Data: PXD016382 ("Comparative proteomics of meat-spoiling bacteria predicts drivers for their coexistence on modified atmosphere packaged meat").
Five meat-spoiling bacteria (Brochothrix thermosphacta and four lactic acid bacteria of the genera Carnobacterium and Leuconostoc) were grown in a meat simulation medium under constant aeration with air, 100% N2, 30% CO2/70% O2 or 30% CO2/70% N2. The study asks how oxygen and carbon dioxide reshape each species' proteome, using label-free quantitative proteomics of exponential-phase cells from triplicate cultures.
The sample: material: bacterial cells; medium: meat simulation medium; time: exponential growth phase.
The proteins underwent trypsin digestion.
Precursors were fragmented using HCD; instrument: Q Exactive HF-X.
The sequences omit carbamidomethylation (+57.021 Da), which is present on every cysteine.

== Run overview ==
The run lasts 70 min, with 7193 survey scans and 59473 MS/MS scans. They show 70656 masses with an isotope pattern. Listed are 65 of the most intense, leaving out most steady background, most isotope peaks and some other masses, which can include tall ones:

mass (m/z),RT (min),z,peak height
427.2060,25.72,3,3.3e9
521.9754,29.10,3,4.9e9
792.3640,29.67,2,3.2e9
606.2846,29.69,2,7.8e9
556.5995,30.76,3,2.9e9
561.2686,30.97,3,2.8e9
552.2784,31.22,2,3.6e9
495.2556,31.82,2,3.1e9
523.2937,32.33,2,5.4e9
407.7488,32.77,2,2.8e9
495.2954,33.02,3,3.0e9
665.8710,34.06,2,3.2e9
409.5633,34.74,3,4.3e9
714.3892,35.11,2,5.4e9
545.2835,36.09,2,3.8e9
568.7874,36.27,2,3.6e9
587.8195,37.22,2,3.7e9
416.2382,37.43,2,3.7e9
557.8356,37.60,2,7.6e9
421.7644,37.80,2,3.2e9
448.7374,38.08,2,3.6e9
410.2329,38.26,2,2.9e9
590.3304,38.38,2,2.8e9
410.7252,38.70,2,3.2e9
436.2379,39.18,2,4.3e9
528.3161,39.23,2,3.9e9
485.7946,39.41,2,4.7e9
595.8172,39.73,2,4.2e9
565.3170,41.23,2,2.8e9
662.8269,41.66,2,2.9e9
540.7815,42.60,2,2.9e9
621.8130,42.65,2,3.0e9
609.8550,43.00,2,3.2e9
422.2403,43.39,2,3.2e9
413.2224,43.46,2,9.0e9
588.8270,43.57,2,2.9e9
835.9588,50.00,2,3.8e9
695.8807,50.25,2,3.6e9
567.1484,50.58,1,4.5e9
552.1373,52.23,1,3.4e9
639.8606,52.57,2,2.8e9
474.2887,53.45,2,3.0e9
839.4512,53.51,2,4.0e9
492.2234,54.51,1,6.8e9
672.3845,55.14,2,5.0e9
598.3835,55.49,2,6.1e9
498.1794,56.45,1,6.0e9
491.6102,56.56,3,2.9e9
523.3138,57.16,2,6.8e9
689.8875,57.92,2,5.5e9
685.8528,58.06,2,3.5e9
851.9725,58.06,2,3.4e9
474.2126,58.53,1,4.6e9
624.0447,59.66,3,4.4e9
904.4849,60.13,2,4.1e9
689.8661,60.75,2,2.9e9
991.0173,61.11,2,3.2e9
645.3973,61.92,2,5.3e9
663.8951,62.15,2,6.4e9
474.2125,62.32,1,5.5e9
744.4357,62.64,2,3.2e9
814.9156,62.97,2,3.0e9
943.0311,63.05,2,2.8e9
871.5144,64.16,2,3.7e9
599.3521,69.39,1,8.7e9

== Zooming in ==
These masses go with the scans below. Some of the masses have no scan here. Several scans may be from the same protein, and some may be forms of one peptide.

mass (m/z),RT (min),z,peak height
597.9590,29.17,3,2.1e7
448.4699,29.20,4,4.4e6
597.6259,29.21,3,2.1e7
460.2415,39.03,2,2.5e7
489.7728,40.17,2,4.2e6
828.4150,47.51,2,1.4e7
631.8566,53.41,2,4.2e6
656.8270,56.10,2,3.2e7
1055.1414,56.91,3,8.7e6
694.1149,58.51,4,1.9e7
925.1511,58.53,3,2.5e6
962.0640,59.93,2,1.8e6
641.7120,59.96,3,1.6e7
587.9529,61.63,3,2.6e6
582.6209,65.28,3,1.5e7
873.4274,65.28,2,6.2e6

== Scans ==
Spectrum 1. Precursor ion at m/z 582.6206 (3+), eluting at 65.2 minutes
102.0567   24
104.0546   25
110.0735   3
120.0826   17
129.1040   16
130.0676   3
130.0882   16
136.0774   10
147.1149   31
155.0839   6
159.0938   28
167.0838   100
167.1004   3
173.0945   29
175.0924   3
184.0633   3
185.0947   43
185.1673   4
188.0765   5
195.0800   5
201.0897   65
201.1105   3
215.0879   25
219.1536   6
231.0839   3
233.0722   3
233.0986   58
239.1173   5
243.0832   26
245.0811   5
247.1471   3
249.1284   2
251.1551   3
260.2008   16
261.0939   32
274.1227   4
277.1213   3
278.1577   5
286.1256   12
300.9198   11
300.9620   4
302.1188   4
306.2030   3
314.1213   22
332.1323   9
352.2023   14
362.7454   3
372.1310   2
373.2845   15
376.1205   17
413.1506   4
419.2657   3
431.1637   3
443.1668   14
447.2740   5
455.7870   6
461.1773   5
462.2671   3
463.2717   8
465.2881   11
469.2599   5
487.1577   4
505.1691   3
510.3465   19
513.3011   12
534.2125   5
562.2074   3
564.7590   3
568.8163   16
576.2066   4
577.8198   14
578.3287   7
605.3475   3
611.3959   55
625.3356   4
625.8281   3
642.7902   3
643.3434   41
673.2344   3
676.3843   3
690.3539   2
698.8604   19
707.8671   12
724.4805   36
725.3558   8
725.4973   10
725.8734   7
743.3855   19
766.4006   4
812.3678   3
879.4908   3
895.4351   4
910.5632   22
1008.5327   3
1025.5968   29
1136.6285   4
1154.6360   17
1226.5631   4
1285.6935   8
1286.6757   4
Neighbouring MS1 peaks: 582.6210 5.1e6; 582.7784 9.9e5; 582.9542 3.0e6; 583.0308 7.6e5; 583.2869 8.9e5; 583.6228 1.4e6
Assignment: EMAEMEDWITHLLK
Chance of being right: 0.99
Protein: tRNA-dihydrouridine synthase (MX635_12340, A0AAW8RCL1)
Marked peaks:
mz,ion
147.11,y1
260.20,y2
373.28,y3
510.35,y4
611.40,y5
306.20,y5(2+)
724.48,y6
362.75,y6(2+)
910.56,y7
455.79,y7(2+)
1025.60,y8
513.30,y8(2+)
1154.64,y9
577.82,y9(2+)
643.34,y10(2+)
707.87,y11(2+)
743.39,y12(2+)
261.09,b2
332.13,b3
461.18,b4
129.10,y1-18
130.09,y1-17
447.27,y7-17(2+)
1136.63,y9-18
568.82,y9-18(2+)
698.86,y11-18(2+)
243.08,b2-18
314.12,b3-18
443.17,b4-18
102.06,a1
233.10,a2
173.09,internal AE-28
201.09,internal AE
239.12,internal TH
245.08,internal ED
251.16,internal HL
274.12,internal DW-28
302.12,internal DW
352.20,internal ITH
376.12,internal MED
413.15,internal EDW-18
431.16,internal EDW
465.29,internal ITHL
505.17,internal EMED
562.21,internal MEDW
104.05,imm. M
110.07,imm. H
159.09,imm. W

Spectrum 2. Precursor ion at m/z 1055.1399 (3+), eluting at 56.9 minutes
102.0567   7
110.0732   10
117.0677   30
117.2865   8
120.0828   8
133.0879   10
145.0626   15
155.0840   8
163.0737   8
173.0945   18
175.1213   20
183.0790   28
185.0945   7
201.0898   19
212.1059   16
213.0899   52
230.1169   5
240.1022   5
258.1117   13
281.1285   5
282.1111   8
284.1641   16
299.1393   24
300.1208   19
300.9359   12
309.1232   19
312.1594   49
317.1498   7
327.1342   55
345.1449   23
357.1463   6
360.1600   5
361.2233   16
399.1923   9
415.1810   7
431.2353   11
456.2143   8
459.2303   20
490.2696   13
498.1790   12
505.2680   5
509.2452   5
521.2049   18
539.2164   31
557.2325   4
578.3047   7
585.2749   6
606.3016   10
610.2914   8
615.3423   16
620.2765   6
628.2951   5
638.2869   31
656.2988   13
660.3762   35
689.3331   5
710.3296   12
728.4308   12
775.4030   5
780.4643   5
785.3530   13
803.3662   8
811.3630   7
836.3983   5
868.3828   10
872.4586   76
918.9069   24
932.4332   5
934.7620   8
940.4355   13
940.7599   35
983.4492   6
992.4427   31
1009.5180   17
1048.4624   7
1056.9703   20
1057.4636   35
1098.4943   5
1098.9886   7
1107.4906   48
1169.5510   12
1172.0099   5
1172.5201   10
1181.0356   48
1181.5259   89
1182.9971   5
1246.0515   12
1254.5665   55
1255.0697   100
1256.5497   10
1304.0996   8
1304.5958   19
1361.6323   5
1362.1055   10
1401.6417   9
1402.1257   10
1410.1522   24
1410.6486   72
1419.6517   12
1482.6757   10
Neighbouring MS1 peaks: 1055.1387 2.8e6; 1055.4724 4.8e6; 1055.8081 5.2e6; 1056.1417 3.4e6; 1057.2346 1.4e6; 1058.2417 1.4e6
Assignment: EAGSPDVFFTEFTNSDSYCHPDGIESVR
Chance of being right: 0.99
Protein: tRNA-dihydrouridine synthase (MX635_12340, A0AAW8RCL1)
Marked peaks:
mz,ion
175.12,y1
361.22,y3
490.27,y4
660.38,y6
775.40,y7
872.46,y8
1009.52,y9
505.27,y9(2+)
1169.55,y10
585.27,y10(2+)
1419.65,y12
710.33,y12(2+)
811.36,y14(2+)
868.38,y15(2+)
918.91,y16(2+)
992.44,y17(2+)
1056.97,y18(2+)
1107.49,y19(2+)
1181.04,y20(2+)
1254.57,y21(2+)
1304.10,y22(2+)
201.09,b2
258.11,b3
345.14,b4
557.23,b6
656.30,b7
803.37,b8
1401.64,y12-18
1098.49,y19-18(2+)
1172.01,y20-18(2+)
1172.52,y20-17(2+)
1246.05,y21-17(2+)
183.08,b2-18
240.10,b3-18
327.13,b4-18
539.22,b6-18
638.29,b7-18
785.35,b8-18
932.43,b9-18
1410.65,b13-18
102.06,a1
173.09,a2
230.12,a3
317.15,a4
117.07,internal GS-28
145.06,internal GS
185.09,internal SP
213.09,internal PD
282.11,internal SPD-18
300.12,internal SPD
312.16,internal PDV
357.15,internal GSPD
399.19,internal SPDV
459.23,internal PDVF
509.25,internal DVFF
606.30,internal PDVFF
110.07,imm. H
120.08,imm. F
1057.46,y18(2+)+i
1098.99,y19-18(2+)+i
1255.07,y21(2+)+i
1304.60,y22(2+)+i

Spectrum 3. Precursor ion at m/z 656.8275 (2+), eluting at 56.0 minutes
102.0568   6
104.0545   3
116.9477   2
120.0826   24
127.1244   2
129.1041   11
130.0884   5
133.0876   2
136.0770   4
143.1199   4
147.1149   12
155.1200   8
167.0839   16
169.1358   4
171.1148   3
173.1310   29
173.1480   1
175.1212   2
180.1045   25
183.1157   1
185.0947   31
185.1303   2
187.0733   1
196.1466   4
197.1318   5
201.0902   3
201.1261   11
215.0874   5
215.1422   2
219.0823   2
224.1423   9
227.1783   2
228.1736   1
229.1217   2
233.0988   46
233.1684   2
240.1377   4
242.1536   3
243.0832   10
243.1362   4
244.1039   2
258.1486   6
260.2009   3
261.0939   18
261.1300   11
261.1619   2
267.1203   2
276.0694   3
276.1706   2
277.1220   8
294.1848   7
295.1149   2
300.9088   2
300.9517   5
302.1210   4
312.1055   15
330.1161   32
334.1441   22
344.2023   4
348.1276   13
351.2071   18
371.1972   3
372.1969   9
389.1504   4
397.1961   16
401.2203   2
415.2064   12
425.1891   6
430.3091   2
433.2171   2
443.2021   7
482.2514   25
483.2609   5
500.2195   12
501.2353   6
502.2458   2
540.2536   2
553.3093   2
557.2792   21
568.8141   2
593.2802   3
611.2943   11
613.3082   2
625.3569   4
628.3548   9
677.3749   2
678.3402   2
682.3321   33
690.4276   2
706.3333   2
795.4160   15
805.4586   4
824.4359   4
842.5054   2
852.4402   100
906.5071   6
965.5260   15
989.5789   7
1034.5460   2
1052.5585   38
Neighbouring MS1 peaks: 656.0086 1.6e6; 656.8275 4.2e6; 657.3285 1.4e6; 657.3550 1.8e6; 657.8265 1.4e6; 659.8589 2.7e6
Assignment: EMSIGLAEMGFK
Chance of being right: 0.99
Protein: tRNA-dihydrouridine synthase (MX635_12340, A0AAW8RCL1)
Marked peaks:
mz,ion
147.11,y1
294.18,y2
351.21,y3
482.25,y4
611.29,y5
682.33,y6
795.42,y7
852.44,y8
965.53,y9
1052.56,y10
261.09,b2
348.13,b3
129.10,y1-18
130.09,y1-17
593.28,y5-18
1034.55,y10-18
243.08,b2-18
330.12,b3-18
443.20,b4-18
500.22,b5-18
613.31,b6-18
102.06,a1
233.10,a2
143.12,internal IG-28
171.11,internal IG
173.13,internal SI-28
183.12,internal SI-18
185.13,internal LA
201.09,internal AE
201.13,internal SI
219.08,internal MS
240.14,internal SIG-18
242.15,internal GLA
258.15,internal SIG
371.20,internal GLAE
104.05,imm. M
120.08,imm. F

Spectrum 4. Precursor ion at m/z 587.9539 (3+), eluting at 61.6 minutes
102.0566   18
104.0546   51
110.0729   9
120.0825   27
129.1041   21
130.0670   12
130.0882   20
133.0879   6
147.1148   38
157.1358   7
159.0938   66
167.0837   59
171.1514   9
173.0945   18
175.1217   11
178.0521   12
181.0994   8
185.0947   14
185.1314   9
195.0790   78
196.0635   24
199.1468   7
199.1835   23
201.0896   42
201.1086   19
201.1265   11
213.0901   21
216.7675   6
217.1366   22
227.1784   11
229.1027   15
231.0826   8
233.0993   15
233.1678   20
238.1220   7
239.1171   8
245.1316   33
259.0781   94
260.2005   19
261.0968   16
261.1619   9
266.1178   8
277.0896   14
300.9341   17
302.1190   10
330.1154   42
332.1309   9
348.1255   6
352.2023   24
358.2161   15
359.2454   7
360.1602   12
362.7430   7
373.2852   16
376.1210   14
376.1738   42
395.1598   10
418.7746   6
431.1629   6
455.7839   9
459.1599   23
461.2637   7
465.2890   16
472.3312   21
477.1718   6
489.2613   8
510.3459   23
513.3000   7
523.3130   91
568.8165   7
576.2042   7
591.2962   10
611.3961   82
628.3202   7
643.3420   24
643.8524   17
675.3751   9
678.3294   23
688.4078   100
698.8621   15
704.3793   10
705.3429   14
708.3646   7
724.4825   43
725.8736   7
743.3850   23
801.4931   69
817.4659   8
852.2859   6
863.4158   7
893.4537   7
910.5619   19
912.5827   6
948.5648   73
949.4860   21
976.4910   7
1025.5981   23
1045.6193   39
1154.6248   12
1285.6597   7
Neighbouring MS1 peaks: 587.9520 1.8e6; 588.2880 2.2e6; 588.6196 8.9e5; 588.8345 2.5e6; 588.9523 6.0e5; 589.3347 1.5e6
Compared with scan 1, this peptide measures about 16.00 Da heavier. Recurring here: that scan's y6(2+), y7, y7(2+), y8, y8(2+), y9, y10(2+) and y12(2+). Moved by the same mass: that scan's b2 to 277.09, b3 to 348.13, b4 to 477.17.
Assignment: EM(+15.99)AEMEDWITHLLK
Chance of being right: 0.99
Protein: tRNA-dihydrouridine synthase (MX635_12340, A0AAW8RCL1)
Marked peaks:
mz,ion
147.11,y1
260.20,y2
373.29,y3
510.35,y4
611.40,y5
724.48,y6
362.74,y6(2+)
910.56,y7
455.78,y7(2+)
1025.60,y8
513.30,y8(2+)
1154.62,y9
643.34,y10(2+)
743.39,y12(2+)
277.09,b2
348.13,b3
477.17,b4
852.29,b7
129.10,y1-18
130.09,y1-17
568.82,y9-18(2+)
698.86,y11-18(2+)
213.09,b2-64
259.08,b2-18
330.12,b3-18
459.16,b4-18
102.06,a1
332.13,internal AEM
352.20,internal ITH
376.12,internal MED
431.16,internal EDW
465.29,internal ITHL
104.05,imm. M
110.07,imm. H
159.09,imm. W
Probable second peptide in the scan: MPFITDILAR (2+, m/z 588.83): y1 175.12, b2 229.10, y3 359.25, b3 376.17, y4 472.33, b4 489.26, y6 688.41, y7 801.49, y8 948.56, y9 1045.62

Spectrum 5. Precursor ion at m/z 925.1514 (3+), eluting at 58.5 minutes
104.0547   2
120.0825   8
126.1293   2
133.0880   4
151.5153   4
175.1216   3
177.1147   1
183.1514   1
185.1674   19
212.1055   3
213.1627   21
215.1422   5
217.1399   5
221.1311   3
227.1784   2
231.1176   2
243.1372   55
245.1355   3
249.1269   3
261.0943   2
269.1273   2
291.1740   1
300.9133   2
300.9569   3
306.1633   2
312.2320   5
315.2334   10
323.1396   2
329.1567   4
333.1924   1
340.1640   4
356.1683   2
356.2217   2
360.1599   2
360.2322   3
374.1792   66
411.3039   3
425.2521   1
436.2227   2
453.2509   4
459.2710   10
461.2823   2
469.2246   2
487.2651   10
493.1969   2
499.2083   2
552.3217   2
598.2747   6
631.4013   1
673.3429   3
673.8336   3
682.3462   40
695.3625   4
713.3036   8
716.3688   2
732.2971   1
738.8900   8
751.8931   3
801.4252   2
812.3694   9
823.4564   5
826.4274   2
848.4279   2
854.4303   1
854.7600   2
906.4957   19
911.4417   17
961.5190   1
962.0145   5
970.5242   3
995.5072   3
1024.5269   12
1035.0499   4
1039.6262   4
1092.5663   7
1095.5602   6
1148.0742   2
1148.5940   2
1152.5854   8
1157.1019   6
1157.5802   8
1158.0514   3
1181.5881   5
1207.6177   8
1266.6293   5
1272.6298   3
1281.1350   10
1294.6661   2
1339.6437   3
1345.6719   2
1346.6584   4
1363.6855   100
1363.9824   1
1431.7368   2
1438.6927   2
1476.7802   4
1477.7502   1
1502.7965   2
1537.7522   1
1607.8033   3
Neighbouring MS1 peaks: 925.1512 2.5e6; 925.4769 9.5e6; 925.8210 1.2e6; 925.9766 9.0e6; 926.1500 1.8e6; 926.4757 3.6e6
Assignment: LVFTEDEQPIVAHIWGDKPEFFR
Chance of being right: 0.99
Protein: tRNA-dihydrouridine synthase (MX635_12340, A0AAW8RCL1)
Marked peaks:
mz,ion
175.12,y1
695.36,y5
823.46,y6
995.51,y8
1181.59,y9
1294.67,y10
1431.74,y11
716.37,y11(2+)
751.89,y12(2+)
801.43,y13(2+)
906.50,y15(2+)
970.52,y16(2+)
1035.05,y17(2+)
1092.57,y18(2+)
1207.62,y20(2+)
1281.14,y21(2+)
854.43,y21(3+)
213.16,b2
360.23,b3
461.28,b4
961.52,y16-18(2+)
962.01,y16-17(2+)
1148.07,y19-18(2+)
1272.63,y21-17(2+)
185.17,a2
356.17,internal PEF-18
374.18,internal PEF
493.20,internal FTED
631.40,internal PIVAHI
120.08,imm. F
854.76,y21(3+)+i

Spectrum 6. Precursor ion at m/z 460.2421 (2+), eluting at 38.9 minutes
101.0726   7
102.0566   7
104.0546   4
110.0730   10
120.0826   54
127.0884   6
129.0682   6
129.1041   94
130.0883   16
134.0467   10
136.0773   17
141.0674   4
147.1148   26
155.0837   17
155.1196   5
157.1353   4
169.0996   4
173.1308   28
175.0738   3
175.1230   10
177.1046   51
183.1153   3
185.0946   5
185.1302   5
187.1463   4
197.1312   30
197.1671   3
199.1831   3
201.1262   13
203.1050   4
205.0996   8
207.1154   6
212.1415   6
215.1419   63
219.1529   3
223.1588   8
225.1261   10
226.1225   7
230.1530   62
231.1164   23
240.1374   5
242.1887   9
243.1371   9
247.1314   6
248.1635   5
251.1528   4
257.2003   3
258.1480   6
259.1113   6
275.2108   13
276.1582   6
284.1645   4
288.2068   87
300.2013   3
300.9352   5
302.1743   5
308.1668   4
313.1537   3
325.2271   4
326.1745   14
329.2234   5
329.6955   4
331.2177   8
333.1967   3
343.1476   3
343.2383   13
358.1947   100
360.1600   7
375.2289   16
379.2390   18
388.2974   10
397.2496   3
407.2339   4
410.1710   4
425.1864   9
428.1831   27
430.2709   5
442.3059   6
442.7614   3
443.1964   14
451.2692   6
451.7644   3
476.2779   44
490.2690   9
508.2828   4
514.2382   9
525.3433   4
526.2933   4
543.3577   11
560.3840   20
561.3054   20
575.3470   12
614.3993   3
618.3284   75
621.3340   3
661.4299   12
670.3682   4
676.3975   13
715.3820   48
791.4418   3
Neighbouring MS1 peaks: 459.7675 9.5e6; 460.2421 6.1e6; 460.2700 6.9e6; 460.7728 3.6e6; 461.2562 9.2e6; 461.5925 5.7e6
Assignment: GFPGASDLR
Chance of being right: 0.95
Protein: tRNA-dihydrouridine synthase (MX635_12340, A0AAW8RCL1)
Marked peaks:
mz,ion
175.12,y1
288.21,y2
490.27,y4
561.31,y5
618.33,y6
715.38,y7
358.19,y7(2+)
205.10,b2
177.10,a2
226.12,internal PGA
313.15,internal PGAS
428.18,internal PGASD
120.08,imm. F

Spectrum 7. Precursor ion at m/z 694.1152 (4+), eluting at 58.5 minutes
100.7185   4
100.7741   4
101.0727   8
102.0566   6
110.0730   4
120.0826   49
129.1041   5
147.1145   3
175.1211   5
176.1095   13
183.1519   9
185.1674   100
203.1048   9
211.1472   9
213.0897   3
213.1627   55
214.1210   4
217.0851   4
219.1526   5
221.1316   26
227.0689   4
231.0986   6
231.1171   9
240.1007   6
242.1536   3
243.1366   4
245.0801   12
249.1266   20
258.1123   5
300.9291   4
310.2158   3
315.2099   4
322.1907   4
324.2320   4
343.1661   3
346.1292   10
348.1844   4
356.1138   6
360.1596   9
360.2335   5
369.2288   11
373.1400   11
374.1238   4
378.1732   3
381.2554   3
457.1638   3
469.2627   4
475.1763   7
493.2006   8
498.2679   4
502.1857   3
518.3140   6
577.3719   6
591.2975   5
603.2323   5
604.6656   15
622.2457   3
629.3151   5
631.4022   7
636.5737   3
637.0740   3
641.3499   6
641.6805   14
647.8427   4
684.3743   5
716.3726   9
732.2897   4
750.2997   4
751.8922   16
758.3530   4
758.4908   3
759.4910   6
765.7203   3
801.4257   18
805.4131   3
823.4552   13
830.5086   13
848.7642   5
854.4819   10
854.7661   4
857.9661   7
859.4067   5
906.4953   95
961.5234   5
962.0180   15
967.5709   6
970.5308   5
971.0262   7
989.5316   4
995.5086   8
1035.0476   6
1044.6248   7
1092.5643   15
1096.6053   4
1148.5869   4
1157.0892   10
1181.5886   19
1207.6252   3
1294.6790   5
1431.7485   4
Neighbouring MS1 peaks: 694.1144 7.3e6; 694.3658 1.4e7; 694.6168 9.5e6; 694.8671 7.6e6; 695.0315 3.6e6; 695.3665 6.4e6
Same neutral mass as scan 5, in a different charge state and at about the same time. The peaks in common include scan 5's y11, y11(2+), y12(2+), y13(2+), y15(2+), y16(2+), y17(2+) and y18(2+).
Assignment: LVFTEDEQPIVAHIWGDKPEFFR
Chance of being right: 0.99
Protein: tRNA-dihydrouridine synthase (MX635_12340, A0AAW8RCL1)
Marked peaks:
mz,ion
175.12,y1
322.19,y2
469.26,y3
348.18,y5(2+)
823.46,y6
995.51,y8
1181.59,y9
591.30,y9(2+)
1294.68,y10
647.84,y10(2+)
1431.75,y11
716.37,y11(2+)
751.89,y12(2+)
801.43,y13(2+)
857.97,y14(2+)
906.50,y15(2+)
604.67,y15(3+)
970.53,y16(2+)
1035.05,y17(2+)
1092.56,y18(2+)
1157.09,y19(2+)
805.41,y20(3+)
213.16,b2
360.23,b3
961.52,y16-18(2+)
962.02,y16-17(2+)
185.17,a2
183.15,internal PI-28
203.10,internal TE-28
211.15,internal PI
213.09,internal TE-18
217.09,internal ED-28
221.13,internal FT-28
227.07,internal ED-18
231.10,internal TE
231.12,internal FT-18
240.10,internal EQ-18
245.08,internal ED
249.13,internal FT
258.11,internal EQ
310.22,internal PIV
346.13,internal TED
356.11,internal EDE-18
360.16,internal FTE-18
373.14,internal DEQ
374.12,internal EDE
378.17,internal FTE
381.26,internal PIVA
475.18,internal TEDE
493.20,internal FTED
502.19,internal EDEQ
518.31,internal PIVAH
631.40,internal PIVAHI
101.07,imm. Q
102.06,imm. E
110.07,imm. H
120.08,imm. F
971.03,y16(2+)+i
Probable second peptide in the scan: DADRIIGLLEQTEMEPPR (3+, m/z 695.03): y3 369.23, y5 629.32, b6 684.37, b8 854.48, y7 859.41, b9 967.57

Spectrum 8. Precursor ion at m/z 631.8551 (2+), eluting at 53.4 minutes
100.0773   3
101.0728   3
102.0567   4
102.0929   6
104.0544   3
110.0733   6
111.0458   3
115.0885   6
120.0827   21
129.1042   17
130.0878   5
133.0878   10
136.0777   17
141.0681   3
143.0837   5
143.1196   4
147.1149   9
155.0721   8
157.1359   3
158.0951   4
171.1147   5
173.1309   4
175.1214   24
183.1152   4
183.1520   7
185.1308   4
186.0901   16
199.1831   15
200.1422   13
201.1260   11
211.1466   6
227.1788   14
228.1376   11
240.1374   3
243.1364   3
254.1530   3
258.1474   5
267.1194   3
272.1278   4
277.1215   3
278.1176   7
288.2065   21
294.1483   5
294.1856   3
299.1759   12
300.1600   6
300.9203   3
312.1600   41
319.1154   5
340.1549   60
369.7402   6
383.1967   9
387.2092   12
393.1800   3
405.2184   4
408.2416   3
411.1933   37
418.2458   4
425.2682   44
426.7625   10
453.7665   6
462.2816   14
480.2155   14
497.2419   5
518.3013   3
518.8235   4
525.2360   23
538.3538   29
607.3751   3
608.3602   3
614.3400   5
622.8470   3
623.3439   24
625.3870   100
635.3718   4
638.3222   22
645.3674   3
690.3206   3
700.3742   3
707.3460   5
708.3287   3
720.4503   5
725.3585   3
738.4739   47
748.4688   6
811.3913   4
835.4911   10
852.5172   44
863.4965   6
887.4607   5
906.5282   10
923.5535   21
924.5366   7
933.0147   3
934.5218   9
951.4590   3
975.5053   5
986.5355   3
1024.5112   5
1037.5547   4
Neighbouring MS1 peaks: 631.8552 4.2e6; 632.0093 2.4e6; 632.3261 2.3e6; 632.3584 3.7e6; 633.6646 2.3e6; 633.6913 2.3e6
Assignment: (-17.03)-QDIANLSIHLR
Chance of being right: 0.99
Protein: tRNA-dihydrouridine synthase (MX635_12340, A0AAW8RCL1)
Marked peaks:
mz,ion
175.12,y1
288.21,y2
425.27,y3
538.35,y4
625.39,y5
738.47,y6
369.74,y6(2+)
852.52,y7
426.76,y7(2+)
923.55,y8
462.28,y8(2+)
518.82,y9(2+)
340.15,b3
411.19,b4
525.24,b5
638.32,b6
725.36,b7
975.51,b9
158.10,y1-17
408.24,y3-17
607.38,y5-18
608.36,y5-17
835.49,y7-17
418.25,y7-17(2+)
906.53,y8-17
453.77,y8-17(2+)
393.18,b4-18
707.35,b7-18
708.33,b7-17
312.16,a3
383.20,a4
497.24,a5
622.85,prec-18(2+)
623.34,prec-17(2+)
157.14,internal IA-28
173.13,internal LS-28
183.12,internal LS-18
185.13,internal IA
186.09,internal AN
200.14,internal NL-28
201.13,internal LS
228.14,internal NL
299.18,internal IAN
300.16,internal DIA
101.07,imm. Q
110.07,imm. H

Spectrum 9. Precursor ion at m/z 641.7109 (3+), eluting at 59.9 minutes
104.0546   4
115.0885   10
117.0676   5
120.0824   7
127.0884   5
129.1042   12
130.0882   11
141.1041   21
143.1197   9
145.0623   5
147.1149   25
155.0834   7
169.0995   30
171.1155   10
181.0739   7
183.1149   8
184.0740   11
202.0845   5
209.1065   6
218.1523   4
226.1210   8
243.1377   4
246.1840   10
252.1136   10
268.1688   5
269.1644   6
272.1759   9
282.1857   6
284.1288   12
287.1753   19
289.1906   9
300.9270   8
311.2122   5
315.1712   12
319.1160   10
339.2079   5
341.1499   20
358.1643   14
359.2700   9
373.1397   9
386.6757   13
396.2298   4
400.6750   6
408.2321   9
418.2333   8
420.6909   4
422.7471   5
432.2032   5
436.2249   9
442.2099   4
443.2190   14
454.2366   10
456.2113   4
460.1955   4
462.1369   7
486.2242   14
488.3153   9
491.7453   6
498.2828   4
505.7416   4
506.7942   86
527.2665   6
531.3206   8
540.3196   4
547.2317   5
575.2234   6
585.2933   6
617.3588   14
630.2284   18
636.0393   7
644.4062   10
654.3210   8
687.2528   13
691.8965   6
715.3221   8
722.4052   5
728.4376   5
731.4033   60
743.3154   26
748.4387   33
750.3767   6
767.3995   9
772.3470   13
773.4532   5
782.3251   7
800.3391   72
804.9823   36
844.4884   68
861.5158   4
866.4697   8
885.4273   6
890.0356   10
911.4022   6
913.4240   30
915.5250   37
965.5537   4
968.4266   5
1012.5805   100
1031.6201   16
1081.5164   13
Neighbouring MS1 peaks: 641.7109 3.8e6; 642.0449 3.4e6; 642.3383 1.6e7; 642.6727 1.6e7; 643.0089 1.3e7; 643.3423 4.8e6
Assignment: GSGLILRPDVAAELIEAAK
Chance of being right: 0.99
Protein: tRNA-dihydrouridine synthase (MX635_12340, A0AAW8RCL1)
Marked peaks:
mz,ion
147.11,y1
218.15,y2
289.19,y3
418.23,y4
531.32,y5
644.41,y6
773.45,y7
844.49,y8
422.75,y8(2+)
915.53,y9
691.90,y13(2+)
748.44,y14(2+)
804.98,y15(2+)
861.52,y16(2+)
890.04,y17(2+)
145.06,b2
202.08,b3
315.17,b4
540.32,b11(2+)
129.10,y1-18
130.09,y1-17
184.07,b3-18
117.07,a2
287.18,a4
636.04,prec-17(3+)
454.24,internal PDVAA

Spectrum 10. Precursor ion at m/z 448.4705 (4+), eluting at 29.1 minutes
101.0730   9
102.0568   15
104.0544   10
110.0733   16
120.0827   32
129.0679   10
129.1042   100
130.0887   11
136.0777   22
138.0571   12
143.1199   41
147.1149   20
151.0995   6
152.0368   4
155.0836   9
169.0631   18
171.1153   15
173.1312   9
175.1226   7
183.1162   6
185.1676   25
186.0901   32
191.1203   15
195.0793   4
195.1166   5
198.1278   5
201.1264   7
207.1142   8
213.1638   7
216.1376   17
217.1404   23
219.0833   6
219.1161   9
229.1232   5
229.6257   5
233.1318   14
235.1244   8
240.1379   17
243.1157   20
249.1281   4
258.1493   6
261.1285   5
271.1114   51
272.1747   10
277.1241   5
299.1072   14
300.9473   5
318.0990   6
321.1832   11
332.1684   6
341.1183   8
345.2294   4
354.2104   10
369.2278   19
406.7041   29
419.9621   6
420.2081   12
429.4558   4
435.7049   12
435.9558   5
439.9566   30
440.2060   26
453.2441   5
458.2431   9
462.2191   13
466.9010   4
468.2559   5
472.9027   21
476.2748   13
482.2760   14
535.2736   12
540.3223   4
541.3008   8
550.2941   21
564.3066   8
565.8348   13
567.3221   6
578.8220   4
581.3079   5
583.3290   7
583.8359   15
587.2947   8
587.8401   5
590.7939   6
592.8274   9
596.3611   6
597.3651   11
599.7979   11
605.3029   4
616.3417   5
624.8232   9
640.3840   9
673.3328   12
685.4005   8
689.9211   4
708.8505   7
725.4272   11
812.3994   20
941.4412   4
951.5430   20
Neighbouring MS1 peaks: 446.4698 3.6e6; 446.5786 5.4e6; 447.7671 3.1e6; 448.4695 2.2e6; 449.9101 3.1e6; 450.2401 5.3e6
Assignment: NPYAFEKEPQEHSSK
Chance of being right: 0.99
Protein: tRNA-dihydrouridine synthase (MX635_12340, A0AAW8RCL1)
Marked peaks:
mz,ion
147.11,y1
321.18,y3
458.24,y4
229.63,y4(2+)
812.40,y7
406.70,y7(2+)
941.44,y8
535.27,y9(2+)
599.80,y10(2+)
673.33,y11(2+)
708.85,y12(2+)
472.90,y12(3+)
419.96,y14(4+)
129.10,y1-18
130.09,y1-17
216.14,y2-18
462.22,y8-18(2+)
590.79,y10-18(2+)
195.08,b2-17
101.07,imm. Q
102.06,imm. E
110.07,imm. H
120.08,imm. F
136.08,imm. Y

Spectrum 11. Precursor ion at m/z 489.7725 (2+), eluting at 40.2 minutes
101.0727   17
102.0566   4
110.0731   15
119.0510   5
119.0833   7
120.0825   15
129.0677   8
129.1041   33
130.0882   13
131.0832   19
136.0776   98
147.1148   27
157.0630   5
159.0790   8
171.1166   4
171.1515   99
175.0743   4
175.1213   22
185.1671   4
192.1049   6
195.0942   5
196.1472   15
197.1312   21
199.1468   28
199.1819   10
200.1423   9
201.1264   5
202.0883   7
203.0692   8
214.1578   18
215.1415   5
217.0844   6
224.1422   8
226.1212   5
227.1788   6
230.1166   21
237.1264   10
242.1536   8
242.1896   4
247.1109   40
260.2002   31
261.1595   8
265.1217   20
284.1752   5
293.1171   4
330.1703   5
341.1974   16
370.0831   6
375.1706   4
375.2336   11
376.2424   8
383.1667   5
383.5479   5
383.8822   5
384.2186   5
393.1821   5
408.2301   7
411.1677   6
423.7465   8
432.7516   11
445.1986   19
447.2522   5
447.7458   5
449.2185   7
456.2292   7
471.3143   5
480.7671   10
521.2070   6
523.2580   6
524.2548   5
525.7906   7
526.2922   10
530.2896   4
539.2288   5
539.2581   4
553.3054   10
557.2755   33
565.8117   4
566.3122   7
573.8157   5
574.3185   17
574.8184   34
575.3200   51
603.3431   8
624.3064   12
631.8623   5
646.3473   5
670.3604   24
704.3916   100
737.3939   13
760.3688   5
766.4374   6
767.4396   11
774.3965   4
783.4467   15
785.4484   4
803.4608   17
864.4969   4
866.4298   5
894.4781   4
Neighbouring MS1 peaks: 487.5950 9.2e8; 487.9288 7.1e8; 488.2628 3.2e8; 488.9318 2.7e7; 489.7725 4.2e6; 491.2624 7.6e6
Assignment: QILTDFNK
Chance of being right: 0.90
Protein: tRNA-dihydrouridine synthase (MX635_12340, A0AAW8RCL1)
Marked peaks:
mz,ion
147.11,y1
261.16,y2
408.23,y3
523.26,y4
624.31,y5
737.39,y6
242.15,b2
129.10,y1-18
130.09,y1-17
224.14,b2-18
553.31,b5-18
101.07,a1
214.16,a2
480.77,prec-18(2+)
120.08,imm. F

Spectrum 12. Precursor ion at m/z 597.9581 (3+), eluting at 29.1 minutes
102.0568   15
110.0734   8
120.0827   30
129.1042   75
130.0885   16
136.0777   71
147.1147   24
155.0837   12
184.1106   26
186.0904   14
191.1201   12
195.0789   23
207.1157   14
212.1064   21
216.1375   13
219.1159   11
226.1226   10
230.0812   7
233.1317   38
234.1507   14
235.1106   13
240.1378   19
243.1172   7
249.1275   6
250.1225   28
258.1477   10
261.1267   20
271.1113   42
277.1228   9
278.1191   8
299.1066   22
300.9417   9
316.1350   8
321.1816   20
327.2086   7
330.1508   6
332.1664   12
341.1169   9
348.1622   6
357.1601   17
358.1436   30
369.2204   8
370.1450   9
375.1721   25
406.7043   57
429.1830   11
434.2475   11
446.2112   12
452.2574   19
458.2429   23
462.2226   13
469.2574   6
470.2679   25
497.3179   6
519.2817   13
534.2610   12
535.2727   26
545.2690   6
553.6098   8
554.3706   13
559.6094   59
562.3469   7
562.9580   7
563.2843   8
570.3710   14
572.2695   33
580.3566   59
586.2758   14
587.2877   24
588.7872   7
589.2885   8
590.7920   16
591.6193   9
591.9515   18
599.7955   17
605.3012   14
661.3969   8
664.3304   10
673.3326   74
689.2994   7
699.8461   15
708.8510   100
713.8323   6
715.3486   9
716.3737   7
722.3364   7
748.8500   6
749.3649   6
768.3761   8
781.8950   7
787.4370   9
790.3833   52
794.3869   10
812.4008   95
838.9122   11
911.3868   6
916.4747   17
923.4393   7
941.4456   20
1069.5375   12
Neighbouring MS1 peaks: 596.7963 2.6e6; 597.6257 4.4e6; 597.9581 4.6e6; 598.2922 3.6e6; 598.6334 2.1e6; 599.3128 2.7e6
Assignment: NPYAFEKEPQEHSSK isolated at M+1
Chance of being right: 0.99
Protein: tRNA-dihydrouridine synthase (MX635_12340, A0AAW8RCL1)
Marked peaks:
mz,ion
147.11,y1
234.15,y2
321.18,y3
458.24,y4
587.29,y5
715.35,y6
812.40,y7
406.70,y7(2+)
941.45,y8
1069.54,y9
535.27,y9(2+)
599.80,y10(2+)
673.33,y11(2+)
708.85,y12(2+)
790.38,y13(2+)
838.91,y14(2+)
559.61,y14(3+)
212.11,b2
375.17,b3
446.21,b4
129.10,y1-18
130.09,y1-17
216.14,y2-18
794.39,y7-18
923.44,y8-18
462.22,y8-18(2+)
590.79,y10-18(2+)
664.33,y11-18(2+)
699.85,y12-18(2+)
195.08,b2-17
357.16,b3-18
358.14,b3-17
429.18,b4-17
184.11,a2
591.62,prec-18(3+)
591.95,prec-17(3+)
191.12,internal AF-28
207.12,internal YA-28
219.12,internal AF
226.12,internal PQ
233.13,internal PY-28
235.11,internal YA
240.14,internal EK-18
249.13,internal FE-28
258.15,internal EK
261.13,internal PY
277.12,internal FE
330.15,internal AFE-18
332.17,internal PYA
348.16,internal AFE
534.26,internal FEKE
102.06,imm. E
110.07,imm. H
120.08,imm. F
136.08,imm. Y

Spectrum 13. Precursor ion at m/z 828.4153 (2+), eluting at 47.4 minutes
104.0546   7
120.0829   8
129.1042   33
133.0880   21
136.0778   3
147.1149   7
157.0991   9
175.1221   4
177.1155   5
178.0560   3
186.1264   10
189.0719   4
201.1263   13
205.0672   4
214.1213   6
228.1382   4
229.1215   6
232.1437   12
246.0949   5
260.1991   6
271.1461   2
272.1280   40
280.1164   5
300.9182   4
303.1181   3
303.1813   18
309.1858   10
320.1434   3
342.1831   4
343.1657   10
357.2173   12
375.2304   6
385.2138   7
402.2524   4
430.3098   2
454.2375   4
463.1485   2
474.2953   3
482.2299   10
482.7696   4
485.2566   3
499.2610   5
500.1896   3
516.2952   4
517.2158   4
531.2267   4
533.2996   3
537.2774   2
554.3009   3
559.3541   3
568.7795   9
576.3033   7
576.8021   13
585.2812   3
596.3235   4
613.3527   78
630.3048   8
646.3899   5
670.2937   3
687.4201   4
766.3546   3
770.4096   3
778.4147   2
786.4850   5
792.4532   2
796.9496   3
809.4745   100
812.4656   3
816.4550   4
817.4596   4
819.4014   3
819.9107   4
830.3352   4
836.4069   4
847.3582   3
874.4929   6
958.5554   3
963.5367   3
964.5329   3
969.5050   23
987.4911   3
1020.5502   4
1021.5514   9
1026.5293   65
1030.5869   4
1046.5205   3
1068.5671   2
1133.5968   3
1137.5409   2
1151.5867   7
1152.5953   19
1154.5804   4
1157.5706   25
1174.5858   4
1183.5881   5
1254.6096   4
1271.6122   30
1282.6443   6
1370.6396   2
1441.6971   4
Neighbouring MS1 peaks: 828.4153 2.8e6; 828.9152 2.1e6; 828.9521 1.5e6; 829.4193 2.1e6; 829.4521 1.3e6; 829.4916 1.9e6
Assignment: GVDINMGCPVPNVAGR
Chance of being right: 0.99
Protein: tRNA-dihydrouridine synthase (MX635_12340, A0AAW8RCL1)
Marked peaks:
mz,ion
175.12,y1
232.14,y2
303.18,y3
402.25,y4
516.30,y5
613.35,y6
809.47,y8
969.51,y9
485.26,y9(2+)
1026.53,y10
1157.57,y11
1271.61,y12
157.10,b2
272.13,b3
385.21,b4
499.26,b5
630.30,b6
847.36,b8
596.32,y6-17
792.45,y8-17
482.23,b5-17
670.29,b7-17
830.34,b8-17
129.10,a2
357.22,a4
819.40,prec-18(2+)
819.91,prec-17(2+)
186.13,internal NV-28
189.07,internal MG
201.13,internal DI-28
214.12,internal NV
228.14,internal IN
229.12,internal DI
246.09,internal NM
303.12,internal NMG
342.18,internal NVAG
343.17,internal DIN
463.15,internal NMGC
104.05,imm. M

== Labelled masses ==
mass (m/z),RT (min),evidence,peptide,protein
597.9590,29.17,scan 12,NPYAFEKEPQEHSSK isolated at M+1,tRNA-dihydrouridine synthase (A0AAW8RCL1)
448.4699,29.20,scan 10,NPYAFEKEPQEHSSK,tRNA-dihydrouridine synthase (A0AAW8RCL1)
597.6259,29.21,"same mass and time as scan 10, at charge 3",NPYAFEKEPQEHSSK,tRNA-dihydrouridine synthase (A0AAW8RCL1)
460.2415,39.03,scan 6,GFPGASDLR,tRNA-dihydrouridine synthase (A0AAW8RCL1)
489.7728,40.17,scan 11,QILTDFNK,tRNA-dihydrouridine synthase (A0AAW8RCL1)
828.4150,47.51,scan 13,GVDINMGCPVPNVAGR,tRNA-dihydrouridine synthase (A0AAW8RCL1)
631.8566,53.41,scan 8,(-17.03)-QDIANLSIHLR,tRNA-dihydrouridine synthase (A0AAW8RCL1)
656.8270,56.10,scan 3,EMSIGLAEMGFK,tRNA-dihydrouridine synthase (A0AAW8RCL1)
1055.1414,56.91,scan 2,EAGSPDVFFTEFTNSDSYCHPDGIESVR,tRNA-dihydrouridine synthase (A0AAW8RCL1)
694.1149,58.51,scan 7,LVFTEDEQPIVAHIWGDKPEFFR,tRNA-dihydrouridine synthase (A0AAW8RCL1)
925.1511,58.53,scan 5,LVFTEDEQPIVAHIWGDKPEFFR,tRNA-dihydrouridine synthase (A0AAW8RCL1)
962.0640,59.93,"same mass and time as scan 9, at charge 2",GSGLILRPDVAAELIEAAK,tRNA-dihydrouridine synthase (A0AAW8RCL1)
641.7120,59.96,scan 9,GSGLILRPDVAAELIEAAK,tRNA-dihydrouridine synthase (A0AAW8RCL1)
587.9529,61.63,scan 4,EM(+15.99)AEMEDWITHLLK,tRNA-dihydrouridine synthase (A0AAW8RCL1)
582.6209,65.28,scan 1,EMAEMEDWITHLLK,tRNA-dihydrouridine synthase (A0AAW8RCL1)
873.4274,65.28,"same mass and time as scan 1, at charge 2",EMAEMEDWITHLLK,tRNA-dihydrouridine synthase (A0AAW8RCL1)

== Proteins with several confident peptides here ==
- Scans 1, 2, 3, 4, 5, 6, 7, 8, 9, 10, 11, 12 and 13: 10 peptides of tRNA-dihydrouridine synthase (MX635_12340, A0AAW8RCL1). These scans cover residues 33-60, 63-113, 116-134, 150-174, 238-252, 289-297 and 311-318 of its 323 residues.